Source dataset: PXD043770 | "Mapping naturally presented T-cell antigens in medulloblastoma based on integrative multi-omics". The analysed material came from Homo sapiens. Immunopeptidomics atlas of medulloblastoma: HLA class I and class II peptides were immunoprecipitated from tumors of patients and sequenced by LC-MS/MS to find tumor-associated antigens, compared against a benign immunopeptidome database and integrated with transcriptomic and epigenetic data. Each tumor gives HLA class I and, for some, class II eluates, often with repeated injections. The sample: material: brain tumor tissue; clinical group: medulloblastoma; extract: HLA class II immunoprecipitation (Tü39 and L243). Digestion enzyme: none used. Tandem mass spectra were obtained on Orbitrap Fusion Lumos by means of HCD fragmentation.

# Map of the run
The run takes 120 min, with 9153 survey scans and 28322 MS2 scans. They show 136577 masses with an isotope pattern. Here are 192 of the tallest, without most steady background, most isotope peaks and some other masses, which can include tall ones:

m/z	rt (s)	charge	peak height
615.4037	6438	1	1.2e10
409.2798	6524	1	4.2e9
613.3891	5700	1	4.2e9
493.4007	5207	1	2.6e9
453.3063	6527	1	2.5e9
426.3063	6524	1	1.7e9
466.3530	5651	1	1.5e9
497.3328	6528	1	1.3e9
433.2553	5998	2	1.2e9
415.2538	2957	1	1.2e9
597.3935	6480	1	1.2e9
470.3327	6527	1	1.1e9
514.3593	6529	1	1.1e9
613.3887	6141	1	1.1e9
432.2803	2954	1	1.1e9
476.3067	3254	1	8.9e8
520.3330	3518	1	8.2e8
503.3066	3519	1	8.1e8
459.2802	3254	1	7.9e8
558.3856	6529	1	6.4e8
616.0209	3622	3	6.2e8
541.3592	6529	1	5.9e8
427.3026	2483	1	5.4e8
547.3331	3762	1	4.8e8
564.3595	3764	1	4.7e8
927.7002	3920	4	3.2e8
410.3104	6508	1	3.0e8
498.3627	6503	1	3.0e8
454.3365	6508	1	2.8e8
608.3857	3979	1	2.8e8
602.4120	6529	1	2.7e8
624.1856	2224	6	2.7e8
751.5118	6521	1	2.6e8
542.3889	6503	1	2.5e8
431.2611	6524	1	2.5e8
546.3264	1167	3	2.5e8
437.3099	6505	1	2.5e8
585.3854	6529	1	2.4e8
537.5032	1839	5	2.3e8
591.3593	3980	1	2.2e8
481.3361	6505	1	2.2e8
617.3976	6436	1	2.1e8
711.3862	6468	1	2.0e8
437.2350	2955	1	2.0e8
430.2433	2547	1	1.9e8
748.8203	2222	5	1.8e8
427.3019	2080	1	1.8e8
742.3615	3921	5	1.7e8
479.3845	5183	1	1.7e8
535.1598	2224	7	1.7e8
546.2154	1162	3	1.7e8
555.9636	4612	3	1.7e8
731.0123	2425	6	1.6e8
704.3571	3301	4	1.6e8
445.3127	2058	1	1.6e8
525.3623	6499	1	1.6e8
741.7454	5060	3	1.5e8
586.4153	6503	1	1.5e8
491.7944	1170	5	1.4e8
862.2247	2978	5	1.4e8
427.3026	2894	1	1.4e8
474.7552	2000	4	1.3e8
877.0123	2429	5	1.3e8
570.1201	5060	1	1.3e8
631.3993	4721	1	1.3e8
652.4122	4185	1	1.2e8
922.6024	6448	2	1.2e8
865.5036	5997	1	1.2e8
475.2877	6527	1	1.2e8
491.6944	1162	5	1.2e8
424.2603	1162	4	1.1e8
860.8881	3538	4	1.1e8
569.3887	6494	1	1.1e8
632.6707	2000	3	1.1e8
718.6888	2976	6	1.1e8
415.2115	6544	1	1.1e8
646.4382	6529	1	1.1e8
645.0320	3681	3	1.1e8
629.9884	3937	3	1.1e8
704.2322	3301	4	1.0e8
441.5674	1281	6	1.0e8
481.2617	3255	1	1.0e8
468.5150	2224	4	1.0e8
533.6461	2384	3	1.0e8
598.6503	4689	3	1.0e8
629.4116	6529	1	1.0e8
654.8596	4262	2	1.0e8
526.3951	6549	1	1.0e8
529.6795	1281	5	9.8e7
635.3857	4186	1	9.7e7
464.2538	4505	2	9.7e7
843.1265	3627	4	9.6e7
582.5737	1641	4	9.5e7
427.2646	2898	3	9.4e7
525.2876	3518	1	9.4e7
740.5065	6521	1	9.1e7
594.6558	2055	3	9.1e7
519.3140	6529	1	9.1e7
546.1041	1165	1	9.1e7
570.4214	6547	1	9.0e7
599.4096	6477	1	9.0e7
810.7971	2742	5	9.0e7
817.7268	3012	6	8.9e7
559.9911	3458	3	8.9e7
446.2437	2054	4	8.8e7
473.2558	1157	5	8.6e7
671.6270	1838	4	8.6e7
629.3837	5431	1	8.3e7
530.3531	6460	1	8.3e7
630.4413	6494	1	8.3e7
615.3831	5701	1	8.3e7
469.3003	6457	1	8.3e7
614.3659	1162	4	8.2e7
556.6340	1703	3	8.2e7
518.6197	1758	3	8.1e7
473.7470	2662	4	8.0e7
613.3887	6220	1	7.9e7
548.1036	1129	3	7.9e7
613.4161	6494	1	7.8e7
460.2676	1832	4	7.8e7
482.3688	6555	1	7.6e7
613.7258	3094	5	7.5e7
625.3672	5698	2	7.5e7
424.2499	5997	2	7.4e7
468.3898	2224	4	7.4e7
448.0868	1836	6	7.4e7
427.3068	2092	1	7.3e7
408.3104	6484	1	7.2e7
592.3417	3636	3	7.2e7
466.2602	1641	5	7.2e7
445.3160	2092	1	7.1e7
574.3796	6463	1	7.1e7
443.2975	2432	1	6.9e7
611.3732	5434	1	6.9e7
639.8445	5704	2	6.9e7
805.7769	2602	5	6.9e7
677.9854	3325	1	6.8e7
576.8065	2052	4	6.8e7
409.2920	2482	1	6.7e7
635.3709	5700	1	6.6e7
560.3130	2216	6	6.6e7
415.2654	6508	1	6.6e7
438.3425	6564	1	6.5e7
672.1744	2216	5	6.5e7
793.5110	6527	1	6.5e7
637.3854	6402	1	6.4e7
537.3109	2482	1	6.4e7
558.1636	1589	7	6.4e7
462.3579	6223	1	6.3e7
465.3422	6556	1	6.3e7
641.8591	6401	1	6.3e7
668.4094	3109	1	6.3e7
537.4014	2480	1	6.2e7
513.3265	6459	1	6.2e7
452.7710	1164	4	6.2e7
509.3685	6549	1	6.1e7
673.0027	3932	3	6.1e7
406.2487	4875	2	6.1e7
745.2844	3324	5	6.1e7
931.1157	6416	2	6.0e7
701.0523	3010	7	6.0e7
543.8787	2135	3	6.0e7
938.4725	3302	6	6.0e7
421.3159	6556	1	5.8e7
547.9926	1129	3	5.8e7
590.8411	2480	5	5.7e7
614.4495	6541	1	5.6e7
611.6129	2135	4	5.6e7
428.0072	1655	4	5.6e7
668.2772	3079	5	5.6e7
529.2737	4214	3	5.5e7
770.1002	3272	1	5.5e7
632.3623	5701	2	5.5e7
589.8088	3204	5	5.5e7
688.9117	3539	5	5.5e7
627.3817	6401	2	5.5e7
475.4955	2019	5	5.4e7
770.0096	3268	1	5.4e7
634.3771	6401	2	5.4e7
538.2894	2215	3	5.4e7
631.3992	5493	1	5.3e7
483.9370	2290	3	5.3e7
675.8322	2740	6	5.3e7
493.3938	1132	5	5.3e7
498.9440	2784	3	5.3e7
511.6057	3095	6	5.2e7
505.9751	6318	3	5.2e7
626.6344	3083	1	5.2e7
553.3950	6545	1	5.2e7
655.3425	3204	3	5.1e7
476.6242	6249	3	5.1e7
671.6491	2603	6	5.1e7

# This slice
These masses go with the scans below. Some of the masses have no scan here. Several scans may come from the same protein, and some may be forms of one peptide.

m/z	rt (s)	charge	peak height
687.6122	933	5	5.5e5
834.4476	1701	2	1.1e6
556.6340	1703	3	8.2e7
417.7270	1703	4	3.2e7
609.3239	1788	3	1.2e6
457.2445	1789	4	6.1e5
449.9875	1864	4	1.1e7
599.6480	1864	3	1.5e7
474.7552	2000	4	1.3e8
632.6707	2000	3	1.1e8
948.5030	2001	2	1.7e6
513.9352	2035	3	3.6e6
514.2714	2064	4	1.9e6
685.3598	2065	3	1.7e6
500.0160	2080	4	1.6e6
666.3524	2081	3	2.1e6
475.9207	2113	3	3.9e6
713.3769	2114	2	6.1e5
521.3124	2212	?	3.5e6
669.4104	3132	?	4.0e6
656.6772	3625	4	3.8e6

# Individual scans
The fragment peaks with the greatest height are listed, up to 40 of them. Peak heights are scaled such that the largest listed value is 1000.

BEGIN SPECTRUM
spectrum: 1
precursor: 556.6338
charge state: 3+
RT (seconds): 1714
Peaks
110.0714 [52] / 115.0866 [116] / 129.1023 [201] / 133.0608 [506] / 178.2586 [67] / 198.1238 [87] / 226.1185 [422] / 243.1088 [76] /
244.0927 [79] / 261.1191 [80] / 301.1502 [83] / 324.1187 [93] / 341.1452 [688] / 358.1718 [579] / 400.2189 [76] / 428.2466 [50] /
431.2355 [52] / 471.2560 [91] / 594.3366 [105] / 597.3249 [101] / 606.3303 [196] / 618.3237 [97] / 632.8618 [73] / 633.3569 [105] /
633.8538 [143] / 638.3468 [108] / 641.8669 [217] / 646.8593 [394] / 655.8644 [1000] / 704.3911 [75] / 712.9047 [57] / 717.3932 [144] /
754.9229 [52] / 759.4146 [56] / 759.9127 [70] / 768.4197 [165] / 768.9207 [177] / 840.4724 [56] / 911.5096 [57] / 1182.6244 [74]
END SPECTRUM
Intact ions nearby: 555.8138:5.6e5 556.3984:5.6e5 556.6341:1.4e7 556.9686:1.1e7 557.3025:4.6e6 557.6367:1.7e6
Best candidate: KGDVAFVKHQTVPQN
ID confidence: 0.99
Assigned peaks: 655.8644 = b12(2+) | 341.1452 = y3-17 | 358.1718 = y3 | 133.0608 = y1 | 226.1185 = int(PQ) | 646.8593 = b12-18(2+) | 606.3303 = b11(2+) | 768.9207 = b14(2+) M+1 | 768.4197 = b14(2+) | 717.3932 = b7 | 597.3249 = b11-18(2+) | 618.3237 = b6 | 471.2560 = b5 | 198.1238 = int(PQ-28) | 301.1502 = b3 | 261.1191 = y2 | 244.0927 = y2-17 | 400.2189 = b4 | 243.1088 = y2-18 | 704.3911 = b13(2+) | 759.9127 = b14-17(2+) | 759.4146 = b14-18(2+) | 110.0714 = imm. H

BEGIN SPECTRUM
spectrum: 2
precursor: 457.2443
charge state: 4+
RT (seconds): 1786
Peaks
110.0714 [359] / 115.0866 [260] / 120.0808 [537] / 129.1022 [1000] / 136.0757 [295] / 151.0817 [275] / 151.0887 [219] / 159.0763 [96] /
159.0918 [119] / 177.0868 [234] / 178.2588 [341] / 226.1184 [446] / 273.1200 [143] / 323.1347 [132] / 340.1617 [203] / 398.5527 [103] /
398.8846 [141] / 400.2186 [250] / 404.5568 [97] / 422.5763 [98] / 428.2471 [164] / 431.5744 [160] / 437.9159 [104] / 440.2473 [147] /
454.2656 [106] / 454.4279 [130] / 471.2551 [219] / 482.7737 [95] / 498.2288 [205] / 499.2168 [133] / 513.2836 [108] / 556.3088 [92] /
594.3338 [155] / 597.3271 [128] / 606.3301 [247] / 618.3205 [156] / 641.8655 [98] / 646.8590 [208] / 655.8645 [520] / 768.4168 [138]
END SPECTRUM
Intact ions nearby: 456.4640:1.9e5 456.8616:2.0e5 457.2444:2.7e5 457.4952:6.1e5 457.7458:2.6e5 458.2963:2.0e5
Against scan 1, the neutral mass is about 158.07 Da heavier. Recurring here: scan 1's b4, b5, b6, b11(2+), b12(2+) and b14(2+).
Best candidate: KGDVAFVKHQTVPQNTG
ID confidence: 0.99
Assigned peaks: 120.0808 = imm. F | 655.8645 = b12(2+) | 226.1184 = int(PQ) | 110.0714 = imm. H | 400.2186 = b4 | 606.3301 = b11(2+) | 177.0868 = y2 | 471.2551 = b5 | 646.8590 = b12-18(2+) | 498.2288 = y5-18 | 340.1617 = int(PQN) | 618.3205 = b6 | 273.1200 = y3-18 | 768.4168 = b14(2+) | 499.2168 = y5-17 | 597.3271 = b11-18(2+) | 404.5568 = b11(3+) | 159.0763 = y2-18 | 482.7737 = b9-18(2+)

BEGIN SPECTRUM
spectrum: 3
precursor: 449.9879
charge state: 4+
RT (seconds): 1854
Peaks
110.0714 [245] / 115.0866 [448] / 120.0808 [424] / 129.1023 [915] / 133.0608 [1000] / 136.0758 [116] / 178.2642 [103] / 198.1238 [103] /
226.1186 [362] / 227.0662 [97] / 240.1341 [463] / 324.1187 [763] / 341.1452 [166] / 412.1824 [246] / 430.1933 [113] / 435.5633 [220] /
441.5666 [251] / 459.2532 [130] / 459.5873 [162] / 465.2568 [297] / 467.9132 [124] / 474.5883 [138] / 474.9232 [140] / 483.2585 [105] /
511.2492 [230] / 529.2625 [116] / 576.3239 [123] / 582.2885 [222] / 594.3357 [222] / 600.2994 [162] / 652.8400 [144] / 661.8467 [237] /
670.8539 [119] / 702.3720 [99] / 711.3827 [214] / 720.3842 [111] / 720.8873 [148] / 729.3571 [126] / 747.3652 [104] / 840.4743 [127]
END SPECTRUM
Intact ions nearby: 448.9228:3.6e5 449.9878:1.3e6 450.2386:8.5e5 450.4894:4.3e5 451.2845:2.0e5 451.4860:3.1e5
Against scan 1, the neutral mass is about 129.04 Da heavier. Recurring here: that scan's y1. Shifted by that mass, divided by the ion's charge: that scan's b3 to 430.1933 (b4 here), b4 to 529.2625 (b5 here), b5 to 600.2994 (b6 here), b6 to 747.3652 (b7 here), b11(2+) to 670.8539 (b12(2+) here).
Best candidate: EKGDVAFVKHQTVPQN
ID confidence: 0.90
Assigned peaks: 133.0608 = y1 | 240.1341 = b2-18 | 120.0808 = imm. F | 226.1186 = int(PQ) | 412.1824 = b4-18 | 110.0714 = imm. H | 661.8467 = b12-18(2+) | 511.2492 = b5-18 | 582.2885 = b6-18 | 711.3827 = b13-18(2+) | 341.1452 = y3-17 | 600.2994 = b6 | 720.8873 = b13(2+) M+1 | 729.3571 = b7-18 | 670.8539 = b12(2+) | 529.2625 = b5 | 430.1933 = b4 | 720.3842 = b13(2+) | 747.3652 = b7 | 198.1238 = int(PQ-28)

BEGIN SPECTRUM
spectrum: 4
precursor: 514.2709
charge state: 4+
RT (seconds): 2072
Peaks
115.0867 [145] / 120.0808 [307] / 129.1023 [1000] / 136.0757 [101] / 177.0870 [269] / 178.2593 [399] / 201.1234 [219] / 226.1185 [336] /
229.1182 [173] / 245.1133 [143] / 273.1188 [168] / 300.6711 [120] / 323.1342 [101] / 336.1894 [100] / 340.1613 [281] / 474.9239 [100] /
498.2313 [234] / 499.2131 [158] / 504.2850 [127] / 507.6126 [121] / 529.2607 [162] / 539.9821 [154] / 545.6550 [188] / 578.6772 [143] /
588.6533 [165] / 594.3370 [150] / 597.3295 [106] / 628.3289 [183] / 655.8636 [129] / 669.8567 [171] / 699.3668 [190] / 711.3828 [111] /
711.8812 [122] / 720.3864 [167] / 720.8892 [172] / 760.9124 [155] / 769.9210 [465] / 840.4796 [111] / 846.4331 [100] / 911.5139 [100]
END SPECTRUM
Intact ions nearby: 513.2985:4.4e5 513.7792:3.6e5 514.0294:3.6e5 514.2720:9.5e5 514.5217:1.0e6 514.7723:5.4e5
Against scan 2, the neutral mass is about 228.11 Da heavier. Recurring here: scan 2's y2. Shifted by that mass, divided by the ion's charge: scan 2's b4 to 628.3289 (b6 here), b5 to 699.3668 (b7 here), b6 to 846.4331 (b8 here), b11(2+) to 720.3864 (b13(2+) here), b12(2+) to 769.9210 (b14(2+) here).
Best candidate: VEKGDVAFVKHQTVPQNTG
ID confidence: 0.99
Assigned peaks: 769.9210 = b14(2+) | 226.1185 = int(PQ) | 120.0808 = imm. F | 340.1613 = int(PQN) | 177.0870 = y2 | 498.2313 = y5-18 | 201.1234 = a2 | 699.3668 = b7 | 628.3289 = b6 | 229.1182 = b2 | 720.8892 = b13(2+) M+1 | 669.8567 = b12(2+) | 273.1188 = y3-18 | 720.3864 = b13(2+) | 588.6533 = b16(3+) | 529.2607 = b5 | 499.2131 = y5-17 | 760.9124 = b14-18(2+) | 711.8812 = b13-18(2+) M+1 | 711.3828 = b13-18(2+) | 846.4331 = b8

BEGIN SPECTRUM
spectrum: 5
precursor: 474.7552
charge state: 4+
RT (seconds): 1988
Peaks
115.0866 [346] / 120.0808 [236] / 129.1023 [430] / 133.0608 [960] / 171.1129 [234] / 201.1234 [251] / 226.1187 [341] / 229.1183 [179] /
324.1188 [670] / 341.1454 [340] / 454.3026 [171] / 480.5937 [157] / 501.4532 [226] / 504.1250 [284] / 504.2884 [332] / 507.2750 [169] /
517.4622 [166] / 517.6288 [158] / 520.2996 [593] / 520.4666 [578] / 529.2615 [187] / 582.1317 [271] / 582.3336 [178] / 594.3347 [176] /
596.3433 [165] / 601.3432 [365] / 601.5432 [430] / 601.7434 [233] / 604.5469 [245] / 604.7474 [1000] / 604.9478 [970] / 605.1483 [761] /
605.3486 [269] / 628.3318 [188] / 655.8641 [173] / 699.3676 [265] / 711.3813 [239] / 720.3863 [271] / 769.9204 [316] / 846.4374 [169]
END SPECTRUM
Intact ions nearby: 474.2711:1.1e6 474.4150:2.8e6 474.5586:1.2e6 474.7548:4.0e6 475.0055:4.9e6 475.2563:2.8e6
Against scan 3, the neutral mass is about 99.07 Da heavier. Shared peaks include that scan's y1. Shifted by that mass, divided by the ion's charge: scan 3's b4 to 529.2615 (b5 here), b5 to 628.3318 (b6 here), b6 to 699.3676 (b7 here), b7 to 846.4374 (b8 here), b12(2+) to 720.3863 (b13(2+) here).
Best candidate: VEKGDVAFVKHQTVPQN
ID confidence: 0.99
Assigned peaks: 133.0608 = y1 | 341.1454 = y3-17 | 769.9204 = b14(2+) | 720.3863 = b13(2+) | 699.3676 = b7 | 201.1234 = a2 | 711.3813 = b13-18(2+) | 120.0808 = imm. F | 628.3318 = b6 | 529.2615 = b5 | 229.1183 = b2 | 846.4374 = b8 | 480.5937 = b13(3+)

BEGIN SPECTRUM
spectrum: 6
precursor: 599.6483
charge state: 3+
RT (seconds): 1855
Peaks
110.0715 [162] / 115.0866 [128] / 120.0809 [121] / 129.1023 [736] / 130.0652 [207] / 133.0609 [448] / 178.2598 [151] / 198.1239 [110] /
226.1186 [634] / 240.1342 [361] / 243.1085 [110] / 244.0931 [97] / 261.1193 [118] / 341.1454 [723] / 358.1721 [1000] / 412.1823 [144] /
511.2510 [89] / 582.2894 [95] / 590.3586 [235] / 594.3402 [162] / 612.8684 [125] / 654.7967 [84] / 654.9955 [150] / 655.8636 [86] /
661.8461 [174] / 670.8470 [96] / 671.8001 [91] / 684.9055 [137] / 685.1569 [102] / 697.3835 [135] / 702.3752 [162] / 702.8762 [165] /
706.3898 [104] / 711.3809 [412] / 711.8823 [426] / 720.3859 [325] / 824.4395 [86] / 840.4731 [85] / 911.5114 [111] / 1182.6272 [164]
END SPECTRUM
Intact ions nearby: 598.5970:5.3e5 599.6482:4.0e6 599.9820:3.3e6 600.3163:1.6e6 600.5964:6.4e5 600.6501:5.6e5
Same neutral mass as scan 3, at another charge and at about the same time. The peaks in common include that scan's b12(2+), b13(2+) and y1.
Best candidate: EKGDVAFVKHQTVPQN
ID confidence: 0.90
Assigned peaks: 358.1721 = y3 | 341.1454 = y3-17 | 226.1186 = int(PQ) | 133.0609 = y1 | 711.8823 = b13-18(2+) M+1 | 711.3809 = b13-18(2+) | 240.1342 = b2-18 | 720.3859 = b13(2+) | 661.8461 = b12-18(2+) | 110.0715 = imm. H | 412.1823 = b4-18 | 120.0809 = imm. F | 261.1193 = y2 | 243.1085 = y2-18 | 198.1239 = int(PQ-28) | 244.0931 = y2-17 | 670.8470 = b12(2+) | 582.2894 = b6-18 | 511.2510 = b5-18

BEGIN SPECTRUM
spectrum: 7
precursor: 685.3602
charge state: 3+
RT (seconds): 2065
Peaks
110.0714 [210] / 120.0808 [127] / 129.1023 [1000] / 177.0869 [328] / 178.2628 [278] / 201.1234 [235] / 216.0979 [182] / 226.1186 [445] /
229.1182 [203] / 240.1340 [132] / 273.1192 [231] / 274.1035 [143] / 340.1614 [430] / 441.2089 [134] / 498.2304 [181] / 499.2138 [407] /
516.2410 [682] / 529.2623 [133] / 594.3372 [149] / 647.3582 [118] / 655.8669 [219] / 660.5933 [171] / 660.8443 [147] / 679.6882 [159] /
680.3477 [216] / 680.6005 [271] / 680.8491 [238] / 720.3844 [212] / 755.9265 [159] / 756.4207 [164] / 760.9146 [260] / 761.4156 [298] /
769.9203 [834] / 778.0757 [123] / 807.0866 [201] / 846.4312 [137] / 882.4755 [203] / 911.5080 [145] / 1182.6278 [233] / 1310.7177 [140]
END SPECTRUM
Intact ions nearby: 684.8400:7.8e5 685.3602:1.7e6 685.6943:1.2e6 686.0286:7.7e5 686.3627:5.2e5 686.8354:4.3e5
Same neutral mass as scan 4, in a different charge state and at about the same time. Shared peaks include that scan's b2, b5, b8, b13(2+), b14(2+) and y2.
Best candidate: VEKGDVAFVKHQTVPQNTG
ID confidence: 0.90
Assigned peaks: 769.9203 = b14(2+) | 516.2410 = y5 | 226.1186 = int(PQ) | 340.1614 = int(PQN) | 499.2138 = y5-17 | 177.0869 = y2 | 761.4156 = b14-18(2+) M+1 | 760.9146 = b14-18(2+) | 201.1234 = a2 | 273.1192 = y3-18 | 720.3844 = b13(2+) | 110.0714 = imm. H | 882.4755 = b16(2+) | 229.1182 = b2 | 216.0979 = int(NT) | 498.2304 = y5-18 | 679.6882 = p-17(3+) | 274.1035 = y3-17 | 846.4312 = b8 | 441.2089 = int(PQNT) | 529.2623 = b5 | 120.0808 = imm. F

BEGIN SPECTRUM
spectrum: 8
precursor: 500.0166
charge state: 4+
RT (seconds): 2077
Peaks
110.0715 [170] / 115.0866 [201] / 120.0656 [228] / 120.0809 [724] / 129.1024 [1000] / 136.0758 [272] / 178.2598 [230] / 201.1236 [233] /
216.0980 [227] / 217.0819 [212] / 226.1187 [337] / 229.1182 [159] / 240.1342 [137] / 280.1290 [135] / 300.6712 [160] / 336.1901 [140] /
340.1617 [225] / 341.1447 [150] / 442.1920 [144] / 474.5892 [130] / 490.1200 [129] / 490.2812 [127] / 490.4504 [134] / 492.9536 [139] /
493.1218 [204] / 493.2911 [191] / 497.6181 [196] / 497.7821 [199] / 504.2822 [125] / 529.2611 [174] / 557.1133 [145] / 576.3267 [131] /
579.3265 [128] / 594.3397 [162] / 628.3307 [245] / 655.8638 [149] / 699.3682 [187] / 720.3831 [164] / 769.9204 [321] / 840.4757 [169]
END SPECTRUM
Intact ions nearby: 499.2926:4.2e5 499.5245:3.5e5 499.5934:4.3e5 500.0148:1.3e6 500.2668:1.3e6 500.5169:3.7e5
Against scan 4, this peptide measures about 57.02 Da lighter. The peaks in common include scan 4's b2, b5, b6, b7, b13(2+) and b14(2+). Shifted by that mass: scan 4's y2 to 120.0656 (y1 here).
Best candidate: VEKGDVAFVKHQTVPQNT
ID confidence: 0.90
Assigned peaks: 120.0809 = imm. F | 769.9204 = b14(2+) | 628.3307 = b6 | 201.1236 = a2 | 120.0656 = y1 | 216.0980 = y2-18 | 340.1617 = int(PQN) | 217.0819 = y2-17 | 493.2911 = int(VKHQ) | 699.3682 = b7 | 529.2611 = b5 | 110.0715 = imm. H | 720.3831 = b13(2+) | 229.1182 = b2 | 442.1920 = y4-17

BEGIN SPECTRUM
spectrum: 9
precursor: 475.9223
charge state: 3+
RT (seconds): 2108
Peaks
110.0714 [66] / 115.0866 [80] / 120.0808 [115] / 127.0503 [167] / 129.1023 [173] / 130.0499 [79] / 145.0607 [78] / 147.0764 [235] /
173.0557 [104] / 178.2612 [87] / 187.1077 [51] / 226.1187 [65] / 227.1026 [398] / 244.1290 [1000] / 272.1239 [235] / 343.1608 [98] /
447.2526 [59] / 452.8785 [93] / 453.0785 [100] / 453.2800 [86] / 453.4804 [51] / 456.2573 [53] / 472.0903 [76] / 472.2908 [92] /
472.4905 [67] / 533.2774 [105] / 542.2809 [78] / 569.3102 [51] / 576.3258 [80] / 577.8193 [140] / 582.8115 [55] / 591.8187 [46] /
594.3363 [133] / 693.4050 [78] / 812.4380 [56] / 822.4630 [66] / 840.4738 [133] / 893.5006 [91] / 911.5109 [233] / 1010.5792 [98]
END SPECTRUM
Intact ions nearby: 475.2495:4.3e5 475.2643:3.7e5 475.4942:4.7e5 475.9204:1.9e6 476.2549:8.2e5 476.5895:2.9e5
Best candidate: GDVAFVKHQTVPQ
ID confidence: 0.99
Assigned peaks: 244.1290 = y2 | 227.1026 = y2-17 | 147.0764 = y1 | 272.1239 = b3 | 577.8193 = y10(2+) | 120.0808 = imm. F | 533.2774 = b10-18(2+) | 173.0557 = b2 | 343.1608 = b4 | 130.0499 = y1-17 | 542.2809 = b10(2+) | 145.0607 = a2 | 110.0714 = imm. H | 226.1187 = y2-18 | 582.8115 = b11-18(2+) | 569.3102 = y10-17(2+) | 591.8187 = b11(2+)

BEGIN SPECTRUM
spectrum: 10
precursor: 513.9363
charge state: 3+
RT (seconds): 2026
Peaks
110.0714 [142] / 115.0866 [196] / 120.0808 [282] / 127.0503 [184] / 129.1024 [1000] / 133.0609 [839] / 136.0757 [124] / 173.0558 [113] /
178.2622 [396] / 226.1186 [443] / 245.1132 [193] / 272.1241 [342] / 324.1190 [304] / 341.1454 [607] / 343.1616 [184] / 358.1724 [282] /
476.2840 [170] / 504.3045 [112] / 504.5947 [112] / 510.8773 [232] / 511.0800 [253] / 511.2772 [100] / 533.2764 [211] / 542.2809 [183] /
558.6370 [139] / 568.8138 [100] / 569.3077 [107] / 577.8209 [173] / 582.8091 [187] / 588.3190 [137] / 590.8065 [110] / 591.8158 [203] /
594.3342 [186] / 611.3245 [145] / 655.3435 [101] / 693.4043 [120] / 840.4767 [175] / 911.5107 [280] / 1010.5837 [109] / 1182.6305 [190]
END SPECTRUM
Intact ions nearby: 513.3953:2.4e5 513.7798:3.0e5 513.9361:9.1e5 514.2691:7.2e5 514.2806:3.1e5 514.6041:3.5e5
Against scan 9, the neutral mass is about 114.04 Da heavier. Recurring here: that scan's b2, b3, b4, b10(2+) and b11(2+). Moved by the same mass: that scan's y2 to 358.1724 (y3 here).
Best candidate: GDVAFVKHQTVPQN
ID confidence: 0.90
Assigned peaks: 133.0609 = y1 | 341.1454 = y3-17 | 226.1186 = int(PQ) | 272.1241 = b3 | 358.1724 = y3 | 120.0808 = imm. F | 533.2764 = b10-18(2+) | 591.8158 = b11(2+) | 1182.6305 = b11 | 582.8091 = b11-18(2+) | 343.1616 = b4 | 542.2809 = b10(2+) | 110.0714 = imm. H | 173.0558 = b2 | 590.8065 = y10-17(2+)

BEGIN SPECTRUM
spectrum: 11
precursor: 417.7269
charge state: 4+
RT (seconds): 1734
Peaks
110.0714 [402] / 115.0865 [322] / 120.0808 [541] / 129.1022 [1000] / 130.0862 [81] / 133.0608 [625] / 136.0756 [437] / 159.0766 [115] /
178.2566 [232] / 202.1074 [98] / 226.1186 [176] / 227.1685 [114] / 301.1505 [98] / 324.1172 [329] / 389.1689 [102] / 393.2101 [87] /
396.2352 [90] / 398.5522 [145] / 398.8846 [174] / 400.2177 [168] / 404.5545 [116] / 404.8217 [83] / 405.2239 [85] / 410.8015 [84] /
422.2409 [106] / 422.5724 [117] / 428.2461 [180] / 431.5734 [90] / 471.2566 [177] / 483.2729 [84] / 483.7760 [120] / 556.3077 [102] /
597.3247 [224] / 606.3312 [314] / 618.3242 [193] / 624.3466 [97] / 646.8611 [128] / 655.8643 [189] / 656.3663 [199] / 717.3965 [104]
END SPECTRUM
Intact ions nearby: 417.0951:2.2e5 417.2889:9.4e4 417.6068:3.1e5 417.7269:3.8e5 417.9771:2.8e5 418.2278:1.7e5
Same neutral mass as scan 1, in a different charge state and at about the same time. The peaks in common include that scan's b3, b4, b5, b6, b7, b11(2+), b12(2+) and y1.
Best candidate: KGDVAFVKHQTVPQN
ID confidence: 0.99
Assigned peaks: 133.0608 = y1 | 120.0808 = imm. F | 110.0714 = imm. H | 606.3312 = b11(2+) | 597.3247 = b11-18(2+) | 656.3663 = b12(2+) M+1 | 618.3242 = b6 | 655.8643 = b12(2+) | 471.2566 = b5 | 226.1186 = int(PQ) | 400.2177 = b4 | 646.8611 = b12-18(2+) | 404.5545 = b11(3+) | 717.3965 = b7 | 301.1505 = b3

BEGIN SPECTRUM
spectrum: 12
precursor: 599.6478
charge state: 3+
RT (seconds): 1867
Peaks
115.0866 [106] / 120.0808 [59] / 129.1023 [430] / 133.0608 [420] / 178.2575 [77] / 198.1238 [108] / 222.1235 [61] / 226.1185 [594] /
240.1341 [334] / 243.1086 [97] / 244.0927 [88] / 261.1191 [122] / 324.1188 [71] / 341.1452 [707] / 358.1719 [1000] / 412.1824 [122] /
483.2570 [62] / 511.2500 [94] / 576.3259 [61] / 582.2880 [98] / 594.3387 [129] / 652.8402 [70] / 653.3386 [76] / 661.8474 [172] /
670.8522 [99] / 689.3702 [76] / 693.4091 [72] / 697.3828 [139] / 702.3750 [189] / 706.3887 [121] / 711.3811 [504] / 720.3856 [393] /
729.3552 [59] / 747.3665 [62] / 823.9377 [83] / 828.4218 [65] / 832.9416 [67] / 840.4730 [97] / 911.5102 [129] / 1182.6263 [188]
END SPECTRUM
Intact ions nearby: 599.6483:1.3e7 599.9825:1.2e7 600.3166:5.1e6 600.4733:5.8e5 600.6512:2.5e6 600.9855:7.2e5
Same neutral mass as scan 3, in a different charge state and at about the same time. Shared peaks include scan 3's b7, b12(2+), b13(2+) and y1.
Best candidate: EKGDVAFVKHQTVPQN
ID confidence: 0.90
Assigned peaks: 358.1719 = y3 | 341.1452 = y3-17 | 226.1185 = int(PQ) | 711.3811 = b13-18(2+) | 133.0608 = y1 | 720.3856 = b13(2+) | 240.1341 = b2-18 | 661.8474 = b12-18(2+) | 412.1824 = b4-18 | 261.1191 = y2 | 198.1238 = int(PQ-28) | 670.8522 = b12(2+) | 582.2880 = b6-18 | 243.1086 = y2-18 | 511.2500 = b5-18 | 244.0927 = y2-17 | 823.9377 = b15-18(2+) | 832.9416 = b15(2+) | 828.4218 = b8-18 | 747.3665 = b7 | 120.0808 = imm. F | 729.3552 = b7-18

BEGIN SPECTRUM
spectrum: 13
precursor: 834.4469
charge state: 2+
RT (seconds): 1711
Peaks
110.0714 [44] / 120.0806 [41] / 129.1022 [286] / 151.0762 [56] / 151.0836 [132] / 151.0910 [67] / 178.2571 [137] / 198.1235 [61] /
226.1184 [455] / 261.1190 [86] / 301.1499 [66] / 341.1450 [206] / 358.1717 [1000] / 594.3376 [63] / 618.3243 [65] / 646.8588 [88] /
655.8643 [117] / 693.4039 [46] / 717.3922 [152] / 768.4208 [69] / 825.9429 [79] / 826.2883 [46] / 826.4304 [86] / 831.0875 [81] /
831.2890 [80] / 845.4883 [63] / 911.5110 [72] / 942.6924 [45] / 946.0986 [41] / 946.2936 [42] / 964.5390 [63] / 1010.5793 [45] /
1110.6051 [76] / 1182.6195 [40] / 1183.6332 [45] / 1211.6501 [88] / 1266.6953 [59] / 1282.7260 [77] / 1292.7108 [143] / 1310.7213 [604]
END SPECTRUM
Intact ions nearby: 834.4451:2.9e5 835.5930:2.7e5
Same neutral mass as scan 1, at another charge and at about the same time. Shared peaks include that scan's b3, b6, b7, b12(2+), b14(2+), y2 and y3.
Best candidate: KGDVAFVKHQTVPQN
ID confidence: 0.99
Assigned peaks: 358.1717 = y3 | 1310.7213 = b12 | 226.1184 = int(PQ) | 341.1450 = y3-17 | 717.3922 = b7 | 1292.7108 = b12-18 | 655.8643 = b12(2+) | 1211.6501 = b11 | 646.8588 = b12-18(2+) | 261.1190 = y2 | 1282.7260 = a12 | 1110.6051 = b10 | 768.4208 = b14(2+) | 301.1499 = b3 | 618.3243 = b6 | 845.4883 = b8 | 964.5390 = b9-18 | 198.1235 = int(PQ-28) | 110.0714 = imm. H | 120.0806 = imm. F

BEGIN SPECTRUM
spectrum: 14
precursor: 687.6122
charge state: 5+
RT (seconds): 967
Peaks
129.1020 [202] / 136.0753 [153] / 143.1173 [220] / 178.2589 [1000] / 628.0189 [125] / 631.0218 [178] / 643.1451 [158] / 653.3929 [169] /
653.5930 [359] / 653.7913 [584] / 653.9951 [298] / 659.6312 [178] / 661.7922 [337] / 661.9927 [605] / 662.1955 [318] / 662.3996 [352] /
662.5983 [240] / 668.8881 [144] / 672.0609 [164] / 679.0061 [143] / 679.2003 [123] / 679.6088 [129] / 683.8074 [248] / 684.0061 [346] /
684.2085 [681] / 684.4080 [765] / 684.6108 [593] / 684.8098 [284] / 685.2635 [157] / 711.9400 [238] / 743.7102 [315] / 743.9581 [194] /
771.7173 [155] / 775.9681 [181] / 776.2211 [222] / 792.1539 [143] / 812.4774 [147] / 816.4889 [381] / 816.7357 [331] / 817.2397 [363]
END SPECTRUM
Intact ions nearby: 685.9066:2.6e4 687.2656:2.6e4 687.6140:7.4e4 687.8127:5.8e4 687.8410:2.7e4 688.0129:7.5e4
Best candidate: no peptide assigned

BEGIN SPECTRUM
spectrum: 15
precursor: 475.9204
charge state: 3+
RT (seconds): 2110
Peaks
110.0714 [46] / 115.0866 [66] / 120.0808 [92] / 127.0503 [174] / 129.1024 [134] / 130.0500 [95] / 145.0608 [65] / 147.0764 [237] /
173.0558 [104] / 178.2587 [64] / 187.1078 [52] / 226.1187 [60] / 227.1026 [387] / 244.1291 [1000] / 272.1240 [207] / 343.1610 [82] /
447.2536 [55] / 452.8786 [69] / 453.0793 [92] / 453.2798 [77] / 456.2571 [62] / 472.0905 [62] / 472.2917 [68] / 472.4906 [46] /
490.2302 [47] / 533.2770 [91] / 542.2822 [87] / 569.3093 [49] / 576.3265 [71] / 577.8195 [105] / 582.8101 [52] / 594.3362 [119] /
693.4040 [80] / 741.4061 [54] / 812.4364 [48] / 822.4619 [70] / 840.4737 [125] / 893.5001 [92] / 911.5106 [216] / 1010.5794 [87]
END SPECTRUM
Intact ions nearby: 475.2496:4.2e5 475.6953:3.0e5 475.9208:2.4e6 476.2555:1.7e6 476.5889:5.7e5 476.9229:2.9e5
Same precursor as scan 9 and at about the same time. Recurring here: that scan's b2, b3, b4, b10(2+), y1, y2 and y10(2+).
Best candidate: GDVAFVKHQTVPQ
ID confidence: 0.99
Assigned peaks: 244.1291 = y2 | 227.1026 = y2-17 | 147.0764 = y1 | 272.1240 = b3 | 577.8195 = y10(2+) | 173.0558 = b2 | 130.0500 = y1-17 | 120.0808 = imm. F | 533.2770 = b10-18(2+) | 542.2822 = b10(2+) | 343.1610 = b4 | 145.0608 = a2 | 226.1187 = y2-18 | 582.8101 = b11-18(2+) | 569.3093 = y10-17(2+) | 490.2302 = b5 | 110.0714 = imm. H

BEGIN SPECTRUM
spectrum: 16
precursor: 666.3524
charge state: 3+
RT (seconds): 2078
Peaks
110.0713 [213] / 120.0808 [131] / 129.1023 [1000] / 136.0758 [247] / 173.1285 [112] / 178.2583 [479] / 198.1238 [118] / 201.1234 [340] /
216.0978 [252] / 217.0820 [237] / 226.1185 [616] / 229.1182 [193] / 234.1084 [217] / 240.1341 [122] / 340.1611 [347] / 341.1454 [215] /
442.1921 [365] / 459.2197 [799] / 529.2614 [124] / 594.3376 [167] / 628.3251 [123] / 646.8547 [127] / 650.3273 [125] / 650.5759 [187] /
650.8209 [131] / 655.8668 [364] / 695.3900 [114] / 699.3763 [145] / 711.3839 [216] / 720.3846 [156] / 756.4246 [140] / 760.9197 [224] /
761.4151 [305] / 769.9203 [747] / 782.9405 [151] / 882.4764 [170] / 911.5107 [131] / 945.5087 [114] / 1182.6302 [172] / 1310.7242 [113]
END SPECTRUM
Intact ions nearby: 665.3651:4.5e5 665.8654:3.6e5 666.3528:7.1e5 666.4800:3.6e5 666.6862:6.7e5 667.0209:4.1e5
The same neutral mass as scan 8, at another charge and at about the same time. Recurring here: that scan's b2, b5, b6, b13(2+) and b14(2+).
Best candidate: VEKGDVAFVKHQTVPQNT
ID confidence: 0.90
Assigned peaks: 459.2197 = y4 | 769.9203 = b14(2+) | 226.1185 = int(PQ) | 442.1921 = y4-17 | 340.1611 = int(PQN) | 201.1234 = a2 | 761.4151 = b14-18(2+) M+1 | 216.0978 = y2-18 | 217.0820 = y2-17 | 760.9197 = b14-18(2+) | 234.1084 = y2 | 711.3839 = b13-18(2+) | 110.0713 = imm. H | 229.1182 = b2 | 882.4764 = b16(2+) | 720.3846 = b13(2+) | 120.0808 = imm. F | 529.2614 = b5 | 628.3251 = b6 | 198.1238 = int(PQ-28) | 945.5087 = b9

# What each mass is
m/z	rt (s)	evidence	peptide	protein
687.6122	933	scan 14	unlabelled	-
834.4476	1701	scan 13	KGDVAFVKHQTVPQN	TF
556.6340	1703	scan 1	KGDVAFVKHQTVPQN	TF
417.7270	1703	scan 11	KGDVAFVKHQTVPQN	TF
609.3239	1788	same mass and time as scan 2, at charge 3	KGDVAFVKHQTVPQNTG	TF
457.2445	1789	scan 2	KGDVAFVKHQTVPQNTG	TF
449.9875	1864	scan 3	EKGDVAFVKHQTVPQN	TF
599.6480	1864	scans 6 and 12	EKGDVAFVKHQTVPQN	TF
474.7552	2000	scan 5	VEKGDVAFVKHQTVPQN	TF
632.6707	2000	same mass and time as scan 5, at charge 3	VEKGDVAFVKHQTVPQN	TF
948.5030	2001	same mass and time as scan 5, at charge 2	VEKGDVAFVKHQTVPQN	TF
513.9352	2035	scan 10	GDVAFVKHQTVPQN	TF
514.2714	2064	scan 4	VEKGDVAFVKHQTVPQNTG	TF
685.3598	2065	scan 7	VEKGDVAFVKHQTVPQNTG	TF
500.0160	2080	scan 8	VEKGDVAFVKHQTVPQNT	TF
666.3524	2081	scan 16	VEKGDVAFVKHQTVPQNT	TF
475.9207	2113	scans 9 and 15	GDVAFVKHQTVPQ	TF
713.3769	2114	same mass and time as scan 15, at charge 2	GDVAFVKHQTVPQ	TF
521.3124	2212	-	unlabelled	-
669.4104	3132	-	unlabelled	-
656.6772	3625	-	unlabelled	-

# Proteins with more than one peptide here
- Scans 1, 2, 3, 4, 5, 6, 7, 8, 9, 10, 11, 12, 13, 15 and 16: 8 peptides of Serotransferrin (TF, P02787). These scans cover residues 544-562 of its 698 residues.